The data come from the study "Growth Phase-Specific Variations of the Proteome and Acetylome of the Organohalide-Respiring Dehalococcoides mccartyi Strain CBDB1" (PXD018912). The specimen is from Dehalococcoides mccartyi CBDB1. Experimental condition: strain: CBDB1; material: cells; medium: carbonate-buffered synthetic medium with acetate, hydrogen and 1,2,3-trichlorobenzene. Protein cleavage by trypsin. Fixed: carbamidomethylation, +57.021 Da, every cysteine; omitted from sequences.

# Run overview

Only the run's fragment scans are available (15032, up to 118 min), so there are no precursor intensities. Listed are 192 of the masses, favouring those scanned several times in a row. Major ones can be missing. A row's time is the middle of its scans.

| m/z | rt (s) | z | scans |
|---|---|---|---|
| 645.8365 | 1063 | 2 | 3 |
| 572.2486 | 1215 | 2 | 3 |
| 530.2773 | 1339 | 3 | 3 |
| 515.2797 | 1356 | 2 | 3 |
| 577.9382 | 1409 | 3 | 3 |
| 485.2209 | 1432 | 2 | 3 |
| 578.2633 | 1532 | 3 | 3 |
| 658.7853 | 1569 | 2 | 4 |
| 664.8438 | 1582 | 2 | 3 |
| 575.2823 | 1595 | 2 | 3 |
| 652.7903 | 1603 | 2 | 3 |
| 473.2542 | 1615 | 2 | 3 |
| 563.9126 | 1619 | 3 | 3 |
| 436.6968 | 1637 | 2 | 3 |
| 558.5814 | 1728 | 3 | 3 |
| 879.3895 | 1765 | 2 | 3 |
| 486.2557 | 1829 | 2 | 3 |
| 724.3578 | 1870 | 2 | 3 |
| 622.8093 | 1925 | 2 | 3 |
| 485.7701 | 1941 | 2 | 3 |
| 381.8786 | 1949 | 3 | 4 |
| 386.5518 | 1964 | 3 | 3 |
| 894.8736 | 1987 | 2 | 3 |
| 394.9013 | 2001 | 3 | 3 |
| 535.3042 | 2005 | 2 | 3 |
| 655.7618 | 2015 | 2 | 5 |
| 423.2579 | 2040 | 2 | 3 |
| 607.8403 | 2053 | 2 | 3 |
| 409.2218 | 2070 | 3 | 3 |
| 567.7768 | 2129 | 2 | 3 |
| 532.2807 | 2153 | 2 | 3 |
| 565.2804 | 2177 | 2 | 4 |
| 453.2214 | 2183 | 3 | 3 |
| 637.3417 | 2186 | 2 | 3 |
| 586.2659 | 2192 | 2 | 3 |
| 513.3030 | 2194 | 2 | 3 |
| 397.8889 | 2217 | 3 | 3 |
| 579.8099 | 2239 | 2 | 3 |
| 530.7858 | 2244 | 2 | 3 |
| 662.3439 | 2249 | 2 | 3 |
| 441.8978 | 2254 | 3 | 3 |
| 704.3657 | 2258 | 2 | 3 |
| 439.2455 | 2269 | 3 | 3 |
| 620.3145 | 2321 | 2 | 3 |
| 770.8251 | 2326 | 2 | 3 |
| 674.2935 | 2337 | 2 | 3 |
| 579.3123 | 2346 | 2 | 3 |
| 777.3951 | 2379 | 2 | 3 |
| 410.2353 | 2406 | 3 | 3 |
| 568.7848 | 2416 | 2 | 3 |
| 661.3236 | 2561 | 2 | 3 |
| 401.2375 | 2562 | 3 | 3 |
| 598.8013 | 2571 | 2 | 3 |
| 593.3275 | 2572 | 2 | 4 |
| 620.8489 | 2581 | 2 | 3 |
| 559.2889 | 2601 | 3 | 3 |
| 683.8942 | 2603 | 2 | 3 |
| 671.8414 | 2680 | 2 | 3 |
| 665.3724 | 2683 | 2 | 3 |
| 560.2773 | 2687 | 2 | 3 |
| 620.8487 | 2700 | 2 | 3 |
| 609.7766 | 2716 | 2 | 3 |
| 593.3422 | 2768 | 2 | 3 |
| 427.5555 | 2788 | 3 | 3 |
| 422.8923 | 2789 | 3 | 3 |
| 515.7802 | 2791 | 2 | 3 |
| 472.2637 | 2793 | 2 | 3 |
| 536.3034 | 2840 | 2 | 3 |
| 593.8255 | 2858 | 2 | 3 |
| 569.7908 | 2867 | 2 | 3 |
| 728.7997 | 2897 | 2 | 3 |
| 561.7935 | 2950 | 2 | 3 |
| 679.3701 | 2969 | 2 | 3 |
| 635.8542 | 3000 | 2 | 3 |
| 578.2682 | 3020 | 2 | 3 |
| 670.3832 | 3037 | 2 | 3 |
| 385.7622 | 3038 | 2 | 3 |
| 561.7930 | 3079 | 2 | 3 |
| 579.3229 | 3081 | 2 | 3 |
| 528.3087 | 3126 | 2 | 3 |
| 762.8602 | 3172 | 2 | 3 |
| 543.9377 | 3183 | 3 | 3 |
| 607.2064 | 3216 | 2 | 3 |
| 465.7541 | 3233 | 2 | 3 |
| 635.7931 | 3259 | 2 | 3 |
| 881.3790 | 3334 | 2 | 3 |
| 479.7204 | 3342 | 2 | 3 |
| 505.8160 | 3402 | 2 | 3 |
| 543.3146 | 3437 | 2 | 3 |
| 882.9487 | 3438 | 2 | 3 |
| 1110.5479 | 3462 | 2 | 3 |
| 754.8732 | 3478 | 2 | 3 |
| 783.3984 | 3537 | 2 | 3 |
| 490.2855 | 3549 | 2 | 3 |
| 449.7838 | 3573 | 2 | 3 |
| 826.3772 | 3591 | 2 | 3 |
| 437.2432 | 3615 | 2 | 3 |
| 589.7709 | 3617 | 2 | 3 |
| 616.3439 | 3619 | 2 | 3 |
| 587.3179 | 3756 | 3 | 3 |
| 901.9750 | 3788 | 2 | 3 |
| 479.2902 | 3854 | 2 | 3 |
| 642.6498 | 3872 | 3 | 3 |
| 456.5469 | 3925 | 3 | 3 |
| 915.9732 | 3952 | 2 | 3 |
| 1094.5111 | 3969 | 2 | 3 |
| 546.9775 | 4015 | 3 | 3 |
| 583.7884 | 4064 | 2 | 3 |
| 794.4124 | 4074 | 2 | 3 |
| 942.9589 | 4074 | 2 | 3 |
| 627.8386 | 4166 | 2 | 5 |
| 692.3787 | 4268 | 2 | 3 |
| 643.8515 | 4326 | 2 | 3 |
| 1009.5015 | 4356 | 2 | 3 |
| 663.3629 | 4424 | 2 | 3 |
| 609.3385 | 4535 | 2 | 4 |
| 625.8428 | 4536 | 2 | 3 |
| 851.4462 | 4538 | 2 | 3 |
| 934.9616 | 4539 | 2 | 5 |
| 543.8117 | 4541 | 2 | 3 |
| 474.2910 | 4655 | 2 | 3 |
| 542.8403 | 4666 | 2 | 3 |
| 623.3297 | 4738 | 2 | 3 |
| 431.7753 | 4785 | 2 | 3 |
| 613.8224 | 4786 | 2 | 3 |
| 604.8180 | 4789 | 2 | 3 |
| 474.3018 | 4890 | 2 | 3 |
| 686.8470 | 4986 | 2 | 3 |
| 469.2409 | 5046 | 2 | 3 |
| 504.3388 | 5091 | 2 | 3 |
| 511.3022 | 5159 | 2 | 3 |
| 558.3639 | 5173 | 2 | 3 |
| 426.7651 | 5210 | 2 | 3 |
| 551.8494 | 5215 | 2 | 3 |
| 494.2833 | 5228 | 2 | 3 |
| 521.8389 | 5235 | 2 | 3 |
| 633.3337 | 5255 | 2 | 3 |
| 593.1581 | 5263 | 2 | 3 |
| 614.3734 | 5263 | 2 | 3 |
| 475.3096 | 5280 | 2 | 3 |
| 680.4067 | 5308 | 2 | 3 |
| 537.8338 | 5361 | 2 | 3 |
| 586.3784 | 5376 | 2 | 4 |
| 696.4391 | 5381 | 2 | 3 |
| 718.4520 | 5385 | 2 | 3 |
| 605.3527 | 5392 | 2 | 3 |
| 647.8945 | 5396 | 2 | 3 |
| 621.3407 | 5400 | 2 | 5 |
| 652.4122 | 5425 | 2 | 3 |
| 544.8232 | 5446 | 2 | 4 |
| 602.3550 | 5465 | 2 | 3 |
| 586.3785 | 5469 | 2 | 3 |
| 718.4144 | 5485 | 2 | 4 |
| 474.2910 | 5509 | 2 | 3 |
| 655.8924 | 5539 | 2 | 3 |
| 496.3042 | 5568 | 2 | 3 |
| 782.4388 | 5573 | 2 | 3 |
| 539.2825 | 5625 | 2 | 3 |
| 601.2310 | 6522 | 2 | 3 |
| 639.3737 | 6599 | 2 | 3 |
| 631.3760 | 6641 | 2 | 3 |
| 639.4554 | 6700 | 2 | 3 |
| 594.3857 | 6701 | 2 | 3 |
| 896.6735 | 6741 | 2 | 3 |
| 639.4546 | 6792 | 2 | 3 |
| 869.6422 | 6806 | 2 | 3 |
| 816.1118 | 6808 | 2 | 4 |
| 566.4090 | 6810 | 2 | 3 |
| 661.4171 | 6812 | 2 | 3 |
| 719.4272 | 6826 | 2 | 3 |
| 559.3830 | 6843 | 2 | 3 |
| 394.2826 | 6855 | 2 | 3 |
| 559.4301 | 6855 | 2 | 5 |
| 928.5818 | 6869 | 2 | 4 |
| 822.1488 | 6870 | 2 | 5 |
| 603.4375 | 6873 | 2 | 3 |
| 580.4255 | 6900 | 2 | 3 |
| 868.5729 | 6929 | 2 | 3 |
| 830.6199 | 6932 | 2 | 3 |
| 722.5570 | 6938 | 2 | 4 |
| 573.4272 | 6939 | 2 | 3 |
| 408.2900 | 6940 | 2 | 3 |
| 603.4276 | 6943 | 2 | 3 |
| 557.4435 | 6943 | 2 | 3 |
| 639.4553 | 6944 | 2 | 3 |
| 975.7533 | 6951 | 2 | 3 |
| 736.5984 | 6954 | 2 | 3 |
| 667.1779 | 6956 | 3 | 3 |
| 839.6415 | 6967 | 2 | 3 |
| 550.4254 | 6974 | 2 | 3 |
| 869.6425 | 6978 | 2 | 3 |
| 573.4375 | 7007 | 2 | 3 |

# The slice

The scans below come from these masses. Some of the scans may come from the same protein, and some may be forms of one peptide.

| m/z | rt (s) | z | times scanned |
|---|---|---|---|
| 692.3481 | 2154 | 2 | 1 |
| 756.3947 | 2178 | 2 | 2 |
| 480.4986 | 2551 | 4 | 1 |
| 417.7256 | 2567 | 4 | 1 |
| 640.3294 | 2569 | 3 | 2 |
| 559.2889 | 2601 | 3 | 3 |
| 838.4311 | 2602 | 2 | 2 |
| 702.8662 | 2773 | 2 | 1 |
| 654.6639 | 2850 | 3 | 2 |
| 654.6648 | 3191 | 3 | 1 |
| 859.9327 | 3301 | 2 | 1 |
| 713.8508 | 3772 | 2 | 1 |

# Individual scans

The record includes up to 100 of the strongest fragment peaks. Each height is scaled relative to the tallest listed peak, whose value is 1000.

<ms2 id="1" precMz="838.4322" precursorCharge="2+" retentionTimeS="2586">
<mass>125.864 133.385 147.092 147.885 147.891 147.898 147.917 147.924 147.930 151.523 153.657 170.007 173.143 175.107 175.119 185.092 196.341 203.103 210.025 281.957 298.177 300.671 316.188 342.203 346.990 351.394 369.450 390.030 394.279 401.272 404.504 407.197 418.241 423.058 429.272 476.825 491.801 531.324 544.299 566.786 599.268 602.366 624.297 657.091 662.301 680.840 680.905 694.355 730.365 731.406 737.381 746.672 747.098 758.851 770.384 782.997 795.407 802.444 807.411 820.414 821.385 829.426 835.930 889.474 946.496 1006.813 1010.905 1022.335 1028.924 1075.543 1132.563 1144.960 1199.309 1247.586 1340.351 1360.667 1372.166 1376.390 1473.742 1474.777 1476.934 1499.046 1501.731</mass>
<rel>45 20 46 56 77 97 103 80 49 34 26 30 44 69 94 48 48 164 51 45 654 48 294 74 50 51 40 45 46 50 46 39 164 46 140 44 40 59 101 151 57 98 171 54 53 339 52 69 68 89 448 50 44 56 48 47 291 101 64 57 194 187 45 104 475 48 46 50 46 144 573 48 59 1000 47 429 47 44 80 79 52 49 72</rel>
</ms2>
Fragment ions: y1 +R (175.12); y3 +KD (418.24); y4 +I (531.32); y5 +A (602.37); y6 +E (731.41); y7 +A (802.44); y8 +S (889.47); y9 +G (946.50); y10 +E (1075.54); y11 +G (1132.56); y11^2+ (566.79); y12 +D (1247.59); y12^2+ (624.30); y13 +I (1360.67); y13^2+ (680.84); y14 +I (1473.74); y14^2+ (737.38); b2 +TT (203.10); b3 +I (316.19); b4 +I (429.27); b5 +D (544.30); b7 +GE (730.37); b15 (1501.73); b2-H2O (185.09); b3-H2O (298.18); a2 (175.11); prec-H2O^2+ (829.43); internal IID (342.20)
Peptide matches:
1. TTIIDGEGSAEAIKDR (confidence 99%)

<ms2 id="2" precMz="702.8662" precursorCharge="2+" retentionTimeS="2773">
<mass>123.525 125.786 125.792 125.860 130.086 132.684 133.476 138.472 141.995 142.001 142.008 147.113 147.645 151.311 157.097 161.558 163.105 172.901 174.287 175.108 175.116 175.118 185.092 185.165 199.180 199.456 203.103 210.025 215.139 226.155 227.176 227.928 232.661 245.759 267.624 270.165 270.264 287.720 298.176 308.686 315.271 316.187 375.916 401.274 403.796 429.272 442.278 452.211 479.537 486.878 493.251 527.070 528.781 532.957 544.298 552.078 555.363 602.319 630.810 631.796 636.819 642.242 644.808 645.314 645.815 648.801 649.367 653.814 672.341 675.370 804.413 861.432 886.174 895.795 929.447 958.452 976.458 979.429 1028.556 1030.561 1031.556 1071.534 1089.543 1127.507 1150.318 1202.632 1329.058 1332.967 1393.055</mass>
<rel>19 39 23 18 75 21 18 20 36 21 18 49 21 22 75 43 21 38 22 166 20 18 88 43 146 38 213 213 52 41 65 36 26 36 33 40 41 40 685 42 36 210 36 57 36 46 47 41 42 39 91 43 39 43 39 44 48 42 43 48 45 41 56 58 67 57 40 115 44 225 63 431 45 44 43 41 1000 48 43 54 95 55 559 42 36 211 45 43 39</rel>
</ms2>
Relative to scan 1, the neutral mass is about 271.13 Da lighter. Shared peaks include that scan's b2, b3, b4 and b5. Moved by the same mass: scan 1's y3 to 147.11 (y1 here), y9 to 675.37 (y7 here), y10 to 804.41 (y8 here), y11 to 861.43 (y9 here), y12 to 976.46 (y10 here).
Fragment ions: y1 +K (147.11); y7 (675.37); y8 +E (804.41); y9 +G (861.43); y10 +D (976.46); y11 +I (1089.54); y12 +I (1202.63); b2 +TT (203.10); b3 +I (316.19); b4 +I (429.27); b5 +D (544.30); y1-NH3 (130.09); y10-H2O (958.45); y11-H2O (1071.53); b2-H2O (185.09); b3-H2O (298.18); a2 (175.11); a4 (401.27); internal II-CO (199.18); internal TI (215.14); internal II (227.18)
Peptide matches:
1. TTIIDGEGSAEAIK (confidence 99%)

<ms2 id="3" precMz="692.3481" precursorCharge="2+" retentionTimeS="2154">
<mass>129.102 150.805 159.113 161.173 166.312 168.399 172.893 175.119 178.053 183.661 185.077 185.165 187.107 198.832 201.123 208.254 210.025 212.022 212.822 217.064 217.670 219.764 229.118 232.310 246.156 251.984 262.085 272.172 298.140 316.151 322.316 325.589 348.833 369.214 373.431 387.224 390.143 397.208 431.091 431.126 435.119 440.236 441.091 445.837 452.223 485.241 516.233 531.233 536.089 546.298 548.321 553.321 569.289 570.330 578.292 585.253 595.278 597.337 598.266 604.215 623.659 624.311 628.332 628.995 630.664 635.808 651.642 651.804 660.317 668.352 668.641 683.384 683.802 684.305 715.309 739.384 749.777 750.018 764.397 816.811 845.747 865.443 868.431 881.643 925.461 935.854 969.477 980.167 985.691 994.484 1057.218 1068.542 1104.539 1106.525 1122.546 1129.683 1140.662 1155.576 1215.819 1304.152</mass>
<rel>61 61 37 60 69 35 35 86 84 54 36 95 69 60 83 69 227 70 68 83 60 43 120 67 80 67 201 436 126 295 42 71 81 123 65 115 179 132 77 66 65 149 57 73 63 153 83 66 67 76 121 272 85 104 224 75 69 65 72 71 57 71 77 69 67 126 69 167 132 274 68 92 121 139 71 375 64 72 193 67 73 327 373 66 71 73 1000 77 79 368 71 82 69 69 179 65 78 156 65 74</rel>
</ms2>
Fragment ions: y1 +R (175.12); y2 +A (246.16); y4 +GH (440.24); y5 +L (553.32); y6 +D (668.35); y7 +A (739.38); y8 +E (868.43); y9 +T (969.48); y9^2+ (485.24); y10 +V (1068.54); y11 +S (1155.58); y11^2+ (578.29); y12^2+ +D (635.81); b2 +LD (229.12); b3 +S (316.15); y11-H2O^2+ (569.29); b3-H2O (298.14); b4-H2O (397.21); a2 (201.12)
Peptide matches:
1. LDSVTEADLGHAR (confidence 99%)
Probable second peptide in the scan: M(+15.99)NQETSEYIPR (2+, m/z 692.32): b2 (262.09); y2 (272.17); b3 (390.14); y4 (548.32); y6 (764.40); y7 (865.44); y8 (994.48); y9 (1122.55)

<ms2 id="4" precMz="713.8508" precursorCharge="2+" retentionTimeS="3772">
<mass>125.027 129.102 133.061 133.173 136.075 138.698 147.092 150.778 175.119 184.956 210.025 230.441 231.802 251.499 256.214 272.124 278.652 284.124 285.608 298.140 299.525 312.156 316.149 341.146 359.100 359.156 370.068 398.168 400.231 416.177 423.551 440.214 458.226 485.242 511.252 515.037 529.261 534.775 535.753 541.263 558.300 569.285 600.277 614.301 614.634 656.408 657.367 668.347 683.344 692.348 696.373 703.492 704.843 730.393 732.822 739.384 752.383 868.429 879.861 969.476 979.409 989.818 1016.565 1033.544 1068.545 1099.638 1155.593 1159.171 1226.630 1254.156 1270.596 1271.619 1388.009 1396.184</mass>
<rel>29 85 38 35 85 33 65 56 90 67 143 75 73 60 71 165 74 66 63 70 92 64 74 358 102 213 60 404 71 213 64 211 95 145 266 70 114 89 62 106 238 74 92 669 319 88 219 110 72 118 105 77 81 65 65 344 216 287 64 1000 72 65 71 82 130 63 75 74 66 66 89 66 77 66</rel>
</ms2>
Relative to scan 3, the neutral mass is about 43.01 Da heavier. The peaks in common include that scan's y1, y6, y7, y8, y9, y9^2+ and y10. Shifted by that mass: that scan's b2 to 272.12, b3 to 359.16.
Fragment ions: y1 +R (175.12); y6 (668.35); y7 +A (739.38); y8 +E (868.43); y9 +T (969.48); y9^2+ (485.24); y10 +V (1068.55); y10^2+ (534.78); y12 +DS (1270.60); b2 +(+43.01)-LD (272.12); b3 +S (359.16); b4 +V (458.23); y11-H2O^2+ (569.29); b3-H2O (341.15); b4-H2O (440.21); b5-H2O (541.26); a1 (129.10); prec-H2O^2+ (704.84)
Peptide matches:
1. (+43.01)-LDSVTEADLGHAR (confidence 85%)

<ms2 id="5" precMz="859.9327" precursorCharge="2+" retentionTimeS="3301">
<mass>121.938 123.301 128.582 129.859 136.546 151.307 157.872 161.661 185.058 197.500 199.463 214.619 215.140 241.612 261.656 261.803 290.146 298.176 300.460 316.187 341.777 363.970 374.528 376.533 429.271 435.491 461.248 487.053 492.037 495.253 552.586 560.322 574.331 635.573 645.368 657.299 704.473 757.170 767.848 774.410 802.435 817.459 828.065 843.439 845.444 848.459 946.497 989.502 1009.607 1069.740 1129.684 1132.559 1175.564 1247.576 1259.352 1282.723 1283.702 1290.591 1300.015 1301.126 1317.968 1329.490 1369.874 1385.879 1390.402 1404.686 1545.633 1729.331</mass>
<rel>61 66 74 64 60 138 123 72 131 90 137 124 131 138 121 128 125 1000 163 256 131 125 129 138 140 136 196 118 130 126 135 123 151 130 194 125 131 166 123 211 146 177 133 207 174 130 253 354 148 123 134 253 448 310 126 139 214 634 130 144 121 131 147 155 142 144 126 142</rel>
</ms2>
Compared with scan 1, the neutral mass is about 43.00 Da heavier. Recurring here: that scan's b3 and b4. Shifted by that mass: that scan's y3 to 461.25, y4 to 574.33, y5 to 645.37, y6 to 774.41, y7 to 845.44.
Fragment ions: y2 +DR (290.15); y3 +K(+43.01) (461.25); y4 +I (574.33); y5 +A (645.37); y6 +E (774.41); y7 +A (845.44); y9 +GS (989.50); y9^2+ (495.25); y11 +GE (1175.56); y12 +D (1290.59); b3 +TTI (316.19); b4 +I (429.27); b3-H2O (298.18)
Peptide matches:
1. TTIIDGEGSAEAIK(+43.01)DR (confidence 90%)

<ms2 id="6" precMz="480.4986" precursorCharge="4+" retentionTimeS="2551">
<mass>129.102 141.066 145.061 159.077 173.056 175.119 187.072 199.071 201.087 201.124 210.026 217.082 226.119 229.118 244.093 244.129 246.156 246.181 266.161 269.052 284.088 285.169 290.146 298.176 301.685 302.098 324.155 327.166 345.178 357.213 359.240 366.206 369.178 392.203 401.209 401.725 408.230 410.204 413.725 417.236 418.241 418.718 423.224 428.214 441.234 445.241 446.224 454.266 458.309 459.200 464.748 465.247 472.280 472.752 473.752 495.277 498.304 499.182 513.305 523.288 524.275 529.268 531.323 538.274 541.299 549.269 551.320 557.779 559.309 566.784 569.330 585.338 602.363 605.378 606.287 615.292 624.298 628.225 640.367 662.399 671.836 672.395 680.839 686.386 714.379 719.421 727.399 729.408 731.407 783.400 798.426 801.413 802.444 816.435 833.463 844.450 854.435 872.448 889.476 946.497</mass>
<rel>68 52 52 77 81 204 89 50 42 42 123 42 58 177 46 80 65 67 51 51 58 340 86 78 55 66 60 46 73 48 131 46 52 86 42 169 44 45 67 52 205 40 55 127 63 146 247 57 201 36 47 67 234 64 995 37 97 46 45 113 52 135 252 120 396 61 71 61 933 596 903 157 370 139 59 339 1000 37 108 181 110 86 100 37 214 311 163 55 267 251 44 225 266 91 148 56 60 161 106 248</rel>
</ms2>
Relative to scan 1, the neutral mass is about 243.12 Da heavier. Recurring here: that scan's y5, y6, y7, y8, y9, y11^2+, y12^2+ and y13^2+. Shifted by that mass: that scan's b2 to 446.22 (b4 here), b3 to 559.31 (b5 here), b4 to 672.40 (b6 here).
Fragment ions: y1 +R (175.12); y2 +D (290.15); y3 +K (418.24); y4 +I (531.32); y5 +A (602.36); y5^2+ (301.69); y6 +E (731.41); y6^2+ (366.21); y7 +A (802.44); y7^2+ (401.73); y8 +S (889.48); y8^2+ (445.24); y9 +G (946.50); y9^2+ (473.75); y10^2+ +E (538.27); y11^2+ +G (566.78); y12^2+ +D (624.30); y13^2+ +I (680.84); b2 +DK (244.13); b3 +T (345.18); b4 +T (446.22); b5 +I (559.31); b6 +I (672.40); b8 +DG (844.45); y5-NH3 (585.34); y6-NH3 (714.38); y8-NH3 (872.45); y9-H2O^2+ (464.75); y10-H2O^2+ (529.27); y11-H2O^2+ (557.78); y12-H2O^2+ (615.29); y13-H2O^2+ (671.84); b2-H2O (226.12); b3-H2O (327.17); b4-H2O (428.21); b5-H2O (541.30); internal SA-H2O (141.07); internal GS (145.06); internal SA (159.08); internal DG (173.06); internal GE (187.07); internal AE (201.09); internal ID-CO (201.12); internal ID (229.12); internal GEG (244.09); internal DGE-H2O (284.09); internal DGE (302.10); internal IKD (357.21)
Peptide matches:
1. DKTTIIDGEGSAEAIKDR (confidence 99%)
Probable second peptide in the scan: LRLDSESAPPEVK (3+, m/z 480.93): y2 (246.18); y4 (472.28); b4 (498.30); y5 (569.33); y6 (640.37); y7 (727.40); b7 (801.41)

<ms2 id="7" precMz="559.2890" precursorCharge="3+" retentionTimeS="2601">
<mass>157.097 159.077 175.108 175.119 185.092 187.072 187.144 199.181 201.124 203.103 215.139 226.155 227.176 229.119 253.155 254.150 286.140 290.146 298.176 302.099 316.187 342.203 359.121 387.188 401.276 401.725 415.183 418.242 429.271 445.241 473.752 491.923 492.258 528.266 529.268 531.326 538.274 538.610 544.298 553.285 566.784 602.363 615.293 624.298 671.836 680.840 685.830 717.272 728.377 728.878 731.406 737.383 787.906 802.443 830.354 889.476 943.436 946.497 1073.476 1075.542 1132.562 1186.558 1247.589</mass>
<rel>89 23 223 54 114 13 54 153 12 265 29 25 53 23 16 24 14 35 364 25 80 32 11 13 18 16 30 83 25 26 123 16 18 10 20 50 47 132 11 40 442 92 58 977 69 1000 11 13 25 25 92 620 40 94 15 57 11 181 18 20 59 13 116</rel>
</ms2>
Same neutral mass as scan 1, in a different charge state and at about the same time. Recurring here: scan 1's y9, y10, y11, y11^2+, y12, y12^2+, y13^2+ and y14^2+.
Fragment ions: y1 +R (175.12); y2 +D (290.15); y3 +K (418.24); y4 +I (531.33); y5 +A (602.36); y6 +E (731.41); y7 +A (802.44); y7^2+ (401.73); y8 +S (889.48); y8^2+ (445.24); y9 +G (946.50); y9^2+ (473.75); y10 +E (1075.54); y10^2+ (538.27); y11 +G (1132.56); y11^2+ (566.78); y12 +D (1247.59); y12^2+ (624.30); y13^2+ +I (680.84); y14^2+ +I (737.38); y14^3+ (491.92); y15^2+ +T (787.91); b2 +TT (203.10); b3 +I (316.19); b4 +I (429.27); b5 +D (544.30); y10-H2O^2+ (529.27); y12-H2O^2+ (615.29); y13-H2O^2+ (671.84); y14-H2O^2+ (728.38); b2-H2O (185.09); b3-H2O (298.18); a2 (175.11); a4 (401.28); prec-H2O^3+ (553.29); internal SA (159.08); internal GE (187.07); internal TI-CO (187.14); internal II-CO (199.18); internal ID-CO (201.12); internal TI (215.14); internal II (227.18); internal ID (229.12); internal IDG (286.14); internal DGE (302.10); internal IID (342.20); internal DGEG (359.12); internal IDGE (415.18); y14^3+ isotope (492.26); y14-H2O^2+ isotope (728.88)
Peptide matches:
1. TTIIDGEGSAEAIKDR (confidence 99%)

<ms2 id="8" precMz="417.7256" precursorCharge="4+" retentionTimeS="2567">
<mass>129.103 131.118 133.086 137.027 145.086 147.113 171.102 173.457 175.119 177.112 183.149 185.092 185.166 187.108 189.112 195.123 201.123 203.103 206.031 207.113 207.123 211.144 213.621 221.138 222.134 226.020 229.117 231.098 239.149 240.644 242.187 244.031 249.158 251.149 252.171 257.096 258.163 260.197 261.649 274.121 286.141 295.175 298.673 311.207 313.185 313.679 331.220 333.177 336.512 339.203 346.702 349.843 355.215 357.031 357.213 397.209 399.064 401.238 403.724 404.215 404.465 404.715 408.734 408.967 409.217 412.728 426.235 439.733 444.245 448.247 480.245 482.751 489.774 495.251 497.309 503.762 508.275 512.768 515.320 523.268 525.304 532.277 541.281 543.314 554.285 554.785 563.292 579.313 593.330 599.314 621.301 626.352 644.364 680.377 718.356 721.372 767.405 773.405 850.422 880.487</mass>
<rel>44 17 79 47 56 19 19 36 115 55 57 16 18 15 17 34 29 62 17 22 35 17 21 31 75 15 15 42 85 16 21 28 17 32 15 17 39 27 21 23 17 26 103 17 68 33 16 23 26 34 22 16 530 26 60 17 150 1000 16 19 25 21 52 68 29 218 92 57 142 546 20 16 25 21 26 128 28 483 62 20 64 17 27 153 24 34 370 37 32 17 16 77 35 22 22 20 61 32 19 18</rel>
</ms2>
Fragment ions: y1 +R (175.12); y2 +R (331.22); y5^2+ +GHA (298.67); y6^2+ +L (355.22); y7^2+ +D (412.73); y8^2+ +A (448.25); y9^2+ +E (512.77); y10^2+ +T (563.29); b2 +KL (242.19); b3 +D (357.21); b4 +S (444.25); b5 +V (543.31); b6 +T (644.36); b7 +E (773.41); y4-NH3^2+ (261.65); y5-NH3 (579.31); y6-NH3^2+ (346.70); y7-H2O^2+ (403.72); y7-NH3^2+ (404.22); y8-NH3^2+ (439.73); y9-H2O^2+ (503.76); y10-H2O^2+ (554.29); b3-H2O (339.20); b4-H2O (426.24); b4-H2O^2+ (213.62); b5-H2O (525.30); b6-H2O (626.35); b6-H2O^2+ (313.68); a5 (515.32); internal SV (187.11); internal VT (201.12); internal TE-CO (203.10); internal LD (229.12); internal TE (231.10); internal DLG (286.14)
Peptide matches:
1. KLDSVTEADLGHARR (confidence 99%)

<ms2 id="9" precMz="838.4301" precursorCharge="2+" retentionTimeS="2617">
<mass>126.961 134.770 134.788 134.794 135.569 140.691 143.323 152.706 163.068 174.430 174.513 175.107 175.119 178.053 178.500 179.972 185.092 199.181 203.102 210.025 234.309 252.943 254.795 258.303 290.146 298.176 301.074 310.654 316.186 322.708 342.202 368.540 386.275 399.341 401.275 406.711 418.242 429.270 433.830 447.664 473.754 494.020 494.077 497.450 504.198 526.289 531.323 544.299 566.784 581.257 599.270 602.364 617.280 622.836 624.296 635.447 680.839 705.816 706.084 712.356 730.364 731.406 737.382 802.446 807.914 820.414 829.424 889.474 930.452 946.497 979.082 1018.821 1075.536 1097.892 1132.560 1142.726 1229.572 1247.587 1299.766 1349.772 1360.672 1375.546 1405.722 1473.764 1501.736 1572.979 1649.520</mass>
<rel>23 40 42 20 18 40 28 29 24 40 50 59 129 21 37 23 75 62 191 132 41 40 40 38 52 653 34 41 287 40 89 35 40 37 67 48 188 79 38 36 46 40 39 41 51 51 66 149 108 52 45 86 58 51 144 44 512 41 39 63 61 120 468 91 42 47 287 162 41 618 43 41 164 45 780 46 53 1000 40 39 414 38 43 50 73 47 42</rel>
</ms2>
The same neutral mass as scan 7, in a different charge state and at about the same time. Shared peaks include scan 7's y9^2+, y10, y11, y11^2+, y12, y12^2+, y13^2+ and y14^2+.
Fragment ions: y1 +R (175.12); y2 +D (290.15); y3 +K (418.24); y4 +I (531.32); y5 +A (602.36); y6 +E (731.41); y7 +A (802.45); y8 +S (889.47); y9 +G (946.50); y9^2+ (473.75); y10 +E (1075.54); y11 +G (1132.56); y11^2+ (566.78); y12 +D (1247.59); y12^2+ (624.30); y13 +I (1360.67); y13^2+ (680.84); y14 +I (1473.76); y14^2+ (737.38); b2 +TT (203.10); b3 +I (316.19); b4 +I (429.27); b5 +D (544.30); b7 +GE (730.36); b15 (1501.74); y12-H2O (1229.57); b2-H2O (185.09); b3-H2O (298.18); b5-H2O (526.29); b7-H2O (712.36); a2 (175.11); a4 (401.28); prec-H2O^2+ (829.42); internal IID (342.20)
Peptide matches:
1. TTIIDGEGSAEAIKDR (confidence 99%)

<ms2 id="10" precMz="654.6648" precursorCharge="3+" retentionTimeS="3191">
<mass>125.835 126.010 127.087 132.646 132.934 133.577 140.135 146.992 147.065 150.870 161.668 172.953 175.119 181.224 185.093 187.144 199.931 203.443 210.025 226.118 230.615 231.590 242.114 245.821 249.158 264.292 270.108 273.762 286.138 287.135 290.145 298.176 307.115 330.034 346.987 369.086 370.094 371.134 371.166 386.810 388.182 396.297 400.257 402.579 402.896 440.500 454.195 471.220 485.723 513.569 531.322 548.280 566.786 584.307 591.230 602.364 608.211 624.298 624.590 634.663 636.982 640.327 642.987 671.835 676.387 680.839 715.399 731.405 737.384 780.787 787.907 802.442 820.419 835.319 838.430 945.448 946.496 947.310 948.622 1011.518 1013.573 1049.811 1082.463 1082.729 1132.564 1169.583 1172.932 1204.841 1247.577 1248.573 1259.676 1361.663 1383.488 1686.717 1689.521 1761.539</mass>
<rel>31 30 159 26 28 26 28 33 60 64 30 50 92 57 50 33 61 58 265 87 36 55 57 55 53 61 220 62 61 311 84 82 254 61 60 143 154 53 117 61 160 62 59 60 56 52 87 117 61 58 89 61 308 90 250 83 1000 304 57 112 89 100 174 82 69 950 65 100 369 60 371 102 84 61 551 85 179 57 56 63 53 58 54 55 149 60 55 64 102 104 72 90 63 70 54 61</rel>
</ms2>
Against scan 6, this peptide measures about 43.01 Da heavier. Shared peaks include scan 6's y4, y5, y6, y7, y9, y11^2+, y12^2+ and y13^2+. Shifted by that mass: that scan's b2 to 287.14, b3 to 388.18, b6 to 715.40.
Fragment ions: y1 +R (175.12); y2 +D (290.15); y4 +IK (531.32); y5 +A (602.36); y6 +E (731.41); y7 +A (802.44); y9 +GS (946.50); y11 +GE (1132.56); y11^2+ (566.79); y12 +D (1247.58); y12^2+ (624.30); y13^2+ +I (680.84); y14^2+ +I (737.38); y15^2+ +T (787.91); y16^2+ +T (838.43); b2 +DK(+43.01) (287.14); b3 +T (388.18); b6 +TII (715.40); y13-H2O^2+ (671.84); b2-NH3 (270.11); b4-H2O (471.22); b5-H2O (584.31); internal IDG (286.14); y12 isotope (1248.57)
Peptide matches:
1. DK(+43.01)TTIIDGEGSAEAIKDR (confidence 75%)
2. (+43.01)-DKTTIIDGEGSAEAIKDR (confidence 10%)
The site of the modification is ambiguous.

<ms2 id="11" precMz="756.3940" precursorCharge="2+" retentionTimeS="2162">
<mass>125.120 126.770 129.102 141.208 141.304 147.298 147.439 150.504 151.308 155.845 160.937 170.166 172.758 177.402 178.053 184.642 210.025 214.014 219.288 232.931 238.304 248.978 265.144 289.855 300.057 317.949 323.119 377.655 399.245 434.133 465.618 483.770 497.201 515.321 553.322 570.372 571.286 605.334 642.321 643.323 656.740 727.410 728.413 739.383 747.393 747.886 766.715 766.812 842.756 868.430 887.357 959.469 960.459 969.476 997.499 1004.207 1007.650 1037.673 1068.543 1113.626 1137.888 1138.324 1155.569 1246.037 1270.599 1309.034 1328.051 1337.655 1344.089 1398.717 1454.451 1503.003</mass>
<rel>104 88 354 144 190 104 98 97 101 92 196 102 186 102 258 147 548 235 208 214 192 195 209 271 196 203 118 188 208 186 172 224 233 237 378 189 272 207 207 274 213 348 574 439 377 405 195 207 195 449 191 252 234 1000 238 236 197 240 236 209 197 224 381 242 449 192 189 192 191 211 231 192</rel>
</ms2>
Relative to scan 3, this peptide measures about 128.09 Da heavier. Shared peaks include scan 3's y5, y7, y8, y9, y10 and y11.
Fragment ions: y5 (553.32); y7 +AD (739.38); y8 +E (868.43); y9 +T (969.48); y10 +V (1068.54); y11 +S (1155.57); y12 +D (1270.60); b9 (959.47); b13 (1337.66); prec-H2O^2+ (747.39); prec-NH3^2+ (747.89)
Peptide matches:
1. KLDSVTEADLGHAR (confidence 99%)

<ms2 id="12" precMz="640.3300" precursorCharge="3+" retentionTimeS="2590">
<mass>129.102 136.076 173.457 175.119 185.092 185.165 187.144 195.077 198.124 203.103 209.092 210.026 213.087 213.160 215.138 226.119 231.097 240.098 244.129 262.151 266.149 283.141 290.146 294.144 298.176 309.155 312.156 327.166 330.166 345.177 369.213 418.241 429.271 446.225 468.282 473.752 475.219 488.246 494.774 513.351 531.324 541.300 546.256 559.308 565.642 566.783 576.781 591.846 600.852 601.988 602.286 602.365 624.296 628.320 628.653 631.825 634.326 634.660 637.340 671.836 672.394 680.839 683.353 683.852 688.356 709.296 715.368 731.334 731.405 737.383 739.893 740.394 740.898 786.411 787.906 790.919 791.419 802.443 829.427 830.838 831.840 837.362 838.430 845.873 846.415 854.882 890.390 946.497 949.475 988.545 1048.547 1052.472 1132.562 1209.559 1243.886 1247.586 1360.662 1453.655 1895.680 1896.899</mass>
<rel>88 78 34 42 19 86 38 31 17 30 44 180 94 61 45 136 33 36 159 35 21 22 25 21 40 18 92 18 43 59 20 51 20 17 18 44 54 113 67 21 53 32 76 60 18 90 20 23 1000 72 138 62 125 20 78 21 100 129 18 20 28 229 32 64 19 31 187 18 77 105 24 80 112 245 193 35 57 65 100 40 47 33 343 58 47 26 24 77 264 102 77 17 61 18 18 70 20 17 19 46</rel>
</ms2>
The same neutral mass as scan 6, at another charge. The peaks in common include that scan's y5, y6, y7, y9, y9^2+, y11^2+, y12^2+ and y13^2+.
Fragment ions: y1 +R (175.12); y2 +D (290.15); y3 +K (418.24); y4 +I (531.32); y5 +A (602.37); y6 +E (731.41); y7 +A (802.44); y9 +GS (946.50); y9^2+ (473.75); y11 +GE (1132.56); y11^2+ (566.78); y12 +D (1247.59); y12^2+ (624.30); y13 +I (1360.66); y13^2+ (680.84); y14^2+ +I (737.38); y15^2+ +T (787.91); y16^2+ +T (838.43); y17^3+ +K (601.99); b2 +DK (244.13); b3 +T (345.18); b4 +T (446.23); b5 +I (559.31); b6 +I (672.39); y13-H2O^2+ (671.84); y16-H2O^2+ (829.43); b2-H2O (226.12); b3-H2O (327.17); b5-H2O (541.30); prec-H2O^3+ (634.33); prec-NH3^3+ (634.66); internal TTII (429.27)
Peptide matches:
1. DKTTIIDGEGSAEAIKDR (confidence 99%)
Probable second peptide in the scan: ETVYAINPESR (2+, m/z 639.82): b2 (231.10); y2 (262.15); b3 (330.17); y4 (488.25); y5 (602.29); y7 (786.41); y8 (949.48); y9 (1048.55)

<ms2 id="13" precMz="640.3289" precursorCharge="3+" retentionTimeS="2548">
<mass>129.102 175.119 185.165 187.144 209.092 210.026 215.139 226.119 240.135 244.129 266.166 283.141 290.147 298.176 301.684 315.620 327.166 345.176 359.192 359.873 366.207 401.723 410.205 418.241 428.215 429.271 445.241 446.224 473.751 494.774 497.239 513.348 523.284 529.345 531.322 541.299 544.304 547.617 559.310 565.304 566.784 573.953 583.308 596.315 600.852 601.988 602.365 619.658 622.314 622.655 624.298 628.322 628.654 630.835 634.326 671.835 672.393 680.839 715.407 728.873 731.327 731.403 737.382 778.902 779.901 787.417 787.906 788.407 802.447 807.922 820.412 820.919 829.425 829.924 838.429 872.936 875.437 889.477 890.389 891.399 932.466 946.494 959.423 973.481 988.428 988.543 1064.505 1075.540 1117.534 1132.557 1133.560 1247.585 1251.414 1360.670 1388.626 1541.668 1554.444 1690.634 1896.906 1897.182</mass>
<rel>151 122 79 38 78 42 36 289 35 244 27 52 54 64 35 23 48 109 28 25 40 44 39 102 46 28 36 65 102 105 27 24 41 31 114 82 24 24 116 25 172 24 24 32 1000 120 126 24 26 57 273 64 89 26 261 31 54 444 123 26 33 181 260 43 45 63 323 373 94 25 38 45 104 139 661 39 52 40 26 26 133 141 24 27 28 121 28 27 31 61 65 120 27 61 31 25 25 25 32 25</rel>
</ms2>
The same neutral mass as scan 6, at another charge and at about the same time. Shared peaks include that scan's y7^2+, y8, y8^2+, y9, y9^2+, y11^2+, y12^2+ and y13^2+.
Fragment ions: y1 +R (175.12); y2 +D (290.15); y3 +K (418.24); y4 +I (531.32); y4^2+ (266.17); y5 +A (602.37); y5^2+ (301.68); y6 +E (731.40); y6^2+ (366.21); y7 +A (802.45); y7^2+ (401.72); y8 +S (889.48); y8^2+ (445.24); y9 +G (946.49); y9^2+ (473.75); y10 +E (1075.54); y11 +G (1132.56); y11^2+ (566.78); y12 +D (1247.59); y12^2+ (624.30); y13 +I (1360.67); y13^2+ (680.84); y14^2+ +I (737.38); y15^2+ +T (787.91); y16^2+ +T (838.43); y17^3+ +K (601.99); b2 +DK (244.13); b3 +T (345.18); b4 +T (446.22); b5 +I (559.31); b6 +I (672.39); b7 +D (787.42); b9 +GE (973.48); b11 +GS (1117.53); b17^2+ (872.94); y13-H2O^2+ (671.84); y14-NH3^2+ (728.87); y15-H2O^2+ (778.90); y16-H2O^2+ (829.43); y16-NH3^2+ (829.92); b2-H2O (226.12); b3-H2O (327.17); b4-H2O (428.22); b5-H2O (541.30); prec-H2O^3+ (634.33); internal TI-CO (187.14); internal TI (215.14); internal TTII (429.27); y15^2+ isotope (788.41); y11 isotope (1133.56)
Peptide matches:
1. DKTTIIDGEGSAEAIKDR (confidence 99%)

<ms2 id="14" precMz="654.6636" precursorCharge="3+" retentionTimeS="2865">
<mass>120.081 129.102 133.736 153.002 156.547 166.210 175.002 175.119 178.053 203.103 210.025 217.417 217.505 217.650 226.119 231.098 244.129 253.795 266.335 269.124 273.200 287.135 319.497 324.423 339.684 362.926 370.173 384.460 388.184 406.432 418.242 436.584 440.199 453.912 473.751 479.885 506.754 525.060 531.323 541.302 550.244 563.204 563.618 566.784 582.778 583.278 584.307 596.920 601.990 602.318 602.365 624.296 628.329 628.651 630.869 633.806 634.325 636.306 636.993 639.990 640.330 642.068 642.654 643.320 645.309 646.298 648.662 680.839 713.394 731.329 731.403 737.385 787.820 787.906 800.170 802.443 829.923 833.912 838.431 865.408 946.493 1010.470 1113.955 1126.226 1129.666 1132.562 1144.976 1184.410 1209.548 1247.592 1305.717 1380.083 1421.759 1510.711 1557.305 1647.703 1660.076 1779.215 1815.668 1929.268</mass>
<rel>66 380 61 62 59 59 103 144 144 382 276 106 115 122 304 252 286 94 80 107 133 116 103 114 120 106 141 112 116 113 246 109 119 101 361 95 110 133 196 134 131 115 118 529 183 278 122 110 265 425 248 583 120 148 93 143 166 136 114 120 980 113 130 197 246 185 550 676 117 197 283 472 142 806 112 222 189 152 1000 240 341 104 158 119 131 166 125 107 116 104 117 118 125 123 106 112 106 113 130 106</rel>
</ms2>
Relative to scan 12, this peptide measures about 43.00 Da heavier. Shared peaks include scan 12's y11^2+, y12, y12^2+, y13^2+, y14^2+, y15^2+, y16^2+ and y17^3+. Shifted by that mass: scan 12's b2 to 287.14, b3 to 388.18, b5 to 602.32.
Fragment ions: y1 +R (175.12); y3 +KD (418.24); y4 +I (531.32); y5 +A (602.37); y6 +E (731.40); y7 +A (802.44); y9 +GS (946.49); y9^2+ (473.75); y11 +GE (1132.56); y11^2+ (566.78); y12 +D (1247.59); y12^2+ (624.30); y13^2+ +I (680.84); y14^2+ +I (737.39); y15^2+ +T (787.91); y16^2+ +T (838.43); y17^3+ +K (601.99); b2 +(+43.01)-DK (287.14); b3 +T (388.18); b5 +TI (602.32); y6-H2O (713.39); y16-NH3^2+ (829.92); b2-H2O (269.12); b3-H2O (370.17); b5-H2O (584.31); prec-H2O^3+ (648.66); internal TT (203.10); internal KD (244.13)
Peptide matches:
1. (+43.01)-DKTTIIDGEGSAEAIKDR (confidence 60%)
2. DK(+43.01)TTIIDGEGSAEAIKDR (confidence 25%)
The site of the modification is ambiguous.

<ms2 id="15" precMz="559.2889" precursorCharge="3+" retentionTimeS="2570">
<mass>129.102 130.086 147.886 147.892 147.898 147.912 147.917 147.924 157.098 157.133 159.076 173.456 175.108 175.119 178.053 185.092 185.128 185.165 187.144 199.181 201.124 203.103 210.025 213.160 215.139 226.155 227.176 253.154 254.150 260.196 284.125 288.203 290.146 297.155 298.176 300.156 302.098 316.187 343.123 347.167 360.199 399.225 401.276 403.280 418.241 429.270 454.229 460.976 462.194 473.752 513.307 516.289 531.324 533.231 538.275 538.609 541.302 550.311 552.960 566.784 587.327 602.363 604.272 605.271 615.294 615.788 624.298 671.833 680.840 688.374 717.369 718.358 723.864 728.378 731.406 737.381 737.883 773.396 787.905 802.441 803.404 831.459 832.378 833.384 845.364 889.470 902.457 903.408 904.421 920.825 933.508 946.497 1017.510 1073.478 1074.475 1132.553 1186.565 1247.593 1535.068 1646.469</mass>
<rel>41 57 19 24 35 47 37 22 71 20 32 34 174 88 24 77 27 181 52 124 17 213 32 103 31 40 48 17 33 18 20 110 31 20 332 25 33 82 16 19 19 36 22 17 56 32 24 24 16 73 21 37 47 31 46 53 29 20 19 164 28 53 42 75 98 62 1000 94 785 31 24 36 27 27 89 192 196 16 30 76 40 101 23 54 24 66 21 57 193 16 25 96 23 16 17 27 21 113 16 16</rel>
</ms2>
Same precursor as scan 7. Shared peaks include scan 7's y10^2+, y11, y11^2+, y12, y12^2+, y13^2+, y14^2+ and y15^2+.
Fragment ions: y1 +R (175.12); y2 +D (290.15); y3 +K (418.24); y4 +I (531.32); y5 +A (602.36); y6 +E (731.41); y7 +A (802.44); y8 +S (889.47); y9 +G (946.50); y9^2+ (473.75); y10^2+ +E (538.28); y11 +G (1132.55); y11^2+ (566.78); y12 +D (1247.59); y12^2+ (624.30); y13^2+ +I (680.84); y13^3+ (454.23); y14^2+ +I (737.38); y15^2+ +T (787.91); b2 +TT (203.10); b3 +I (316.19); b4 +I (429.27); y12-H2O^2+ (615.29); y12-NH3^2+ (615.79); y13-H2O^2+ (671.83); y14-H2O^2+ (728.38); b2-H2O (185.09); b3-H2O (298.18); a2 (175.11); a4 (401.28); internal AI-CO (157.13); internal SA (159.08); internal AI (185.13); internal TI-CO (187.14); internal II-CO (199.18); internal TI (215.14); internal II (227.18); internal DGE (302.10); internal IIDG (399.23); y14^2+ isotope (737.88)
Peptide matches:
1. TTIIDGEGSAEAIKDR (confidence 99%)

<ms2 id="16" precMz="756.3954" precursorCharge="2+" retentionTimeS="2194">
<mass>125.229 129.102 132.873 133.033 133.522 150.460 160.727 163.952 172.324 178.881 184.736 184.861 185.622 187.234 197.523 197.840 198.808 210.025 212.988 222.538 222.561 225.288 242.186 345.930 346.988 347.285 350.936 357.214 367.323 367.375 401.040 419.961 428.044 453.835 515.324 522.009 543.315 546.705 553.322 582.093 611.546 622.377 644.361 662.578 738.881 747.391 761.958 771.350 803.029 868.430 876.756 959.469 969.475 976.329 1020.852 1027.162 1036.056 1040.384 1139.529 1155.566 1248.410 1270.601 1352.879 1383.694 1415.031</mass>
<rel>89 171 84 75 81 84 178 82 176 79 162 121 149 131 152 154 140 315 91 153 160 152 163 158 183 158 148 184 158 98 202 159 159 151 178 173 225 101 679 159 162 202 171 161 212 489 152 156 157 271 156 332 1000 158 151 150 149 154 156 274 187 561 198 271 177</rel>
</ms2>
The same precursor as scan 11. Recurring here: scan 11's b9, y5, y8, y9, y11 and y12.
Fragment ions: y5 (553.32); y8 +EAD (868.43); y9 +T (969.48); y11 +SV (1155.57); y12 +D (1270.60); y13 +L (1383.69); b2 +KL (242.19); b3 +D (357.21); b5 +SV (543.32); b6 +T (644.36); b9 +EAD (959.47); prec-H2O^2+ (747.39)
Peptide matches:
1. KLDSVTEADLGHAR (confidence 90%)

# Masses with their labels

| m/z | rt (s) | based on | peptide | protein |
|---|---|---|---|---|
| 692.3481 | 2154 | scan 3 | LDSVTEADLGHAR | groEL |
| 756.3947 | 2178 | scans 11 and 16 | KLDSVTEADLGHAR | groEL |
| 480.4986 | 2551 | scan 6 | DKTTIIDGEGSAEAIKDR | groEL |
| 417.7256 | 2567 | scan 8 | KLDSVTEADLGHARR | groEL |
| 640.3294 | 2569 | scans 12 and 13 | DKTTIIDGEGSAEAIKDR | groEL |
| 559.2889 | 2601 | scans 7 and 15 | TTIIDGEGSAEAIKDR | groEL |
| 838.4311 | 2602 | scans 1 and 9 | TTIIDGEGSAEAIKDR | groEL |
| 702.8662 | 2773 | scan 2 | TTIIDGEGSAEAIK | groEL |
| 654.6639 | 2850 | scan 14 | (+43.01)-DKTTIIDGEGSAEAIKDR (site uncertain) | groEL |
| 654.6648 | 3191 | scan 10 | DK(+43.01)TTIIDGEGSAEAIKDR (site uncertain) | groEL |
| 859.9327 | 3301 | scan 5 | TTIIDGEGSAEAIK(+43.01)DR | groEL |
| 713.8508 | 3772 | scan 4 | (+43.01)-LDSVTEADLGHAR | groEL |

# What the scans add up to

- Scans 1, 2, 3, 4, 5, 6, 7, 8, 9, 10, 11, 12, 13, 14, 15 and 16: 6 peptides of Chaperonin GroEL (groEL, Q3ZYW8). These scans cover residues 306-320 and 326-343 of its 537 residues.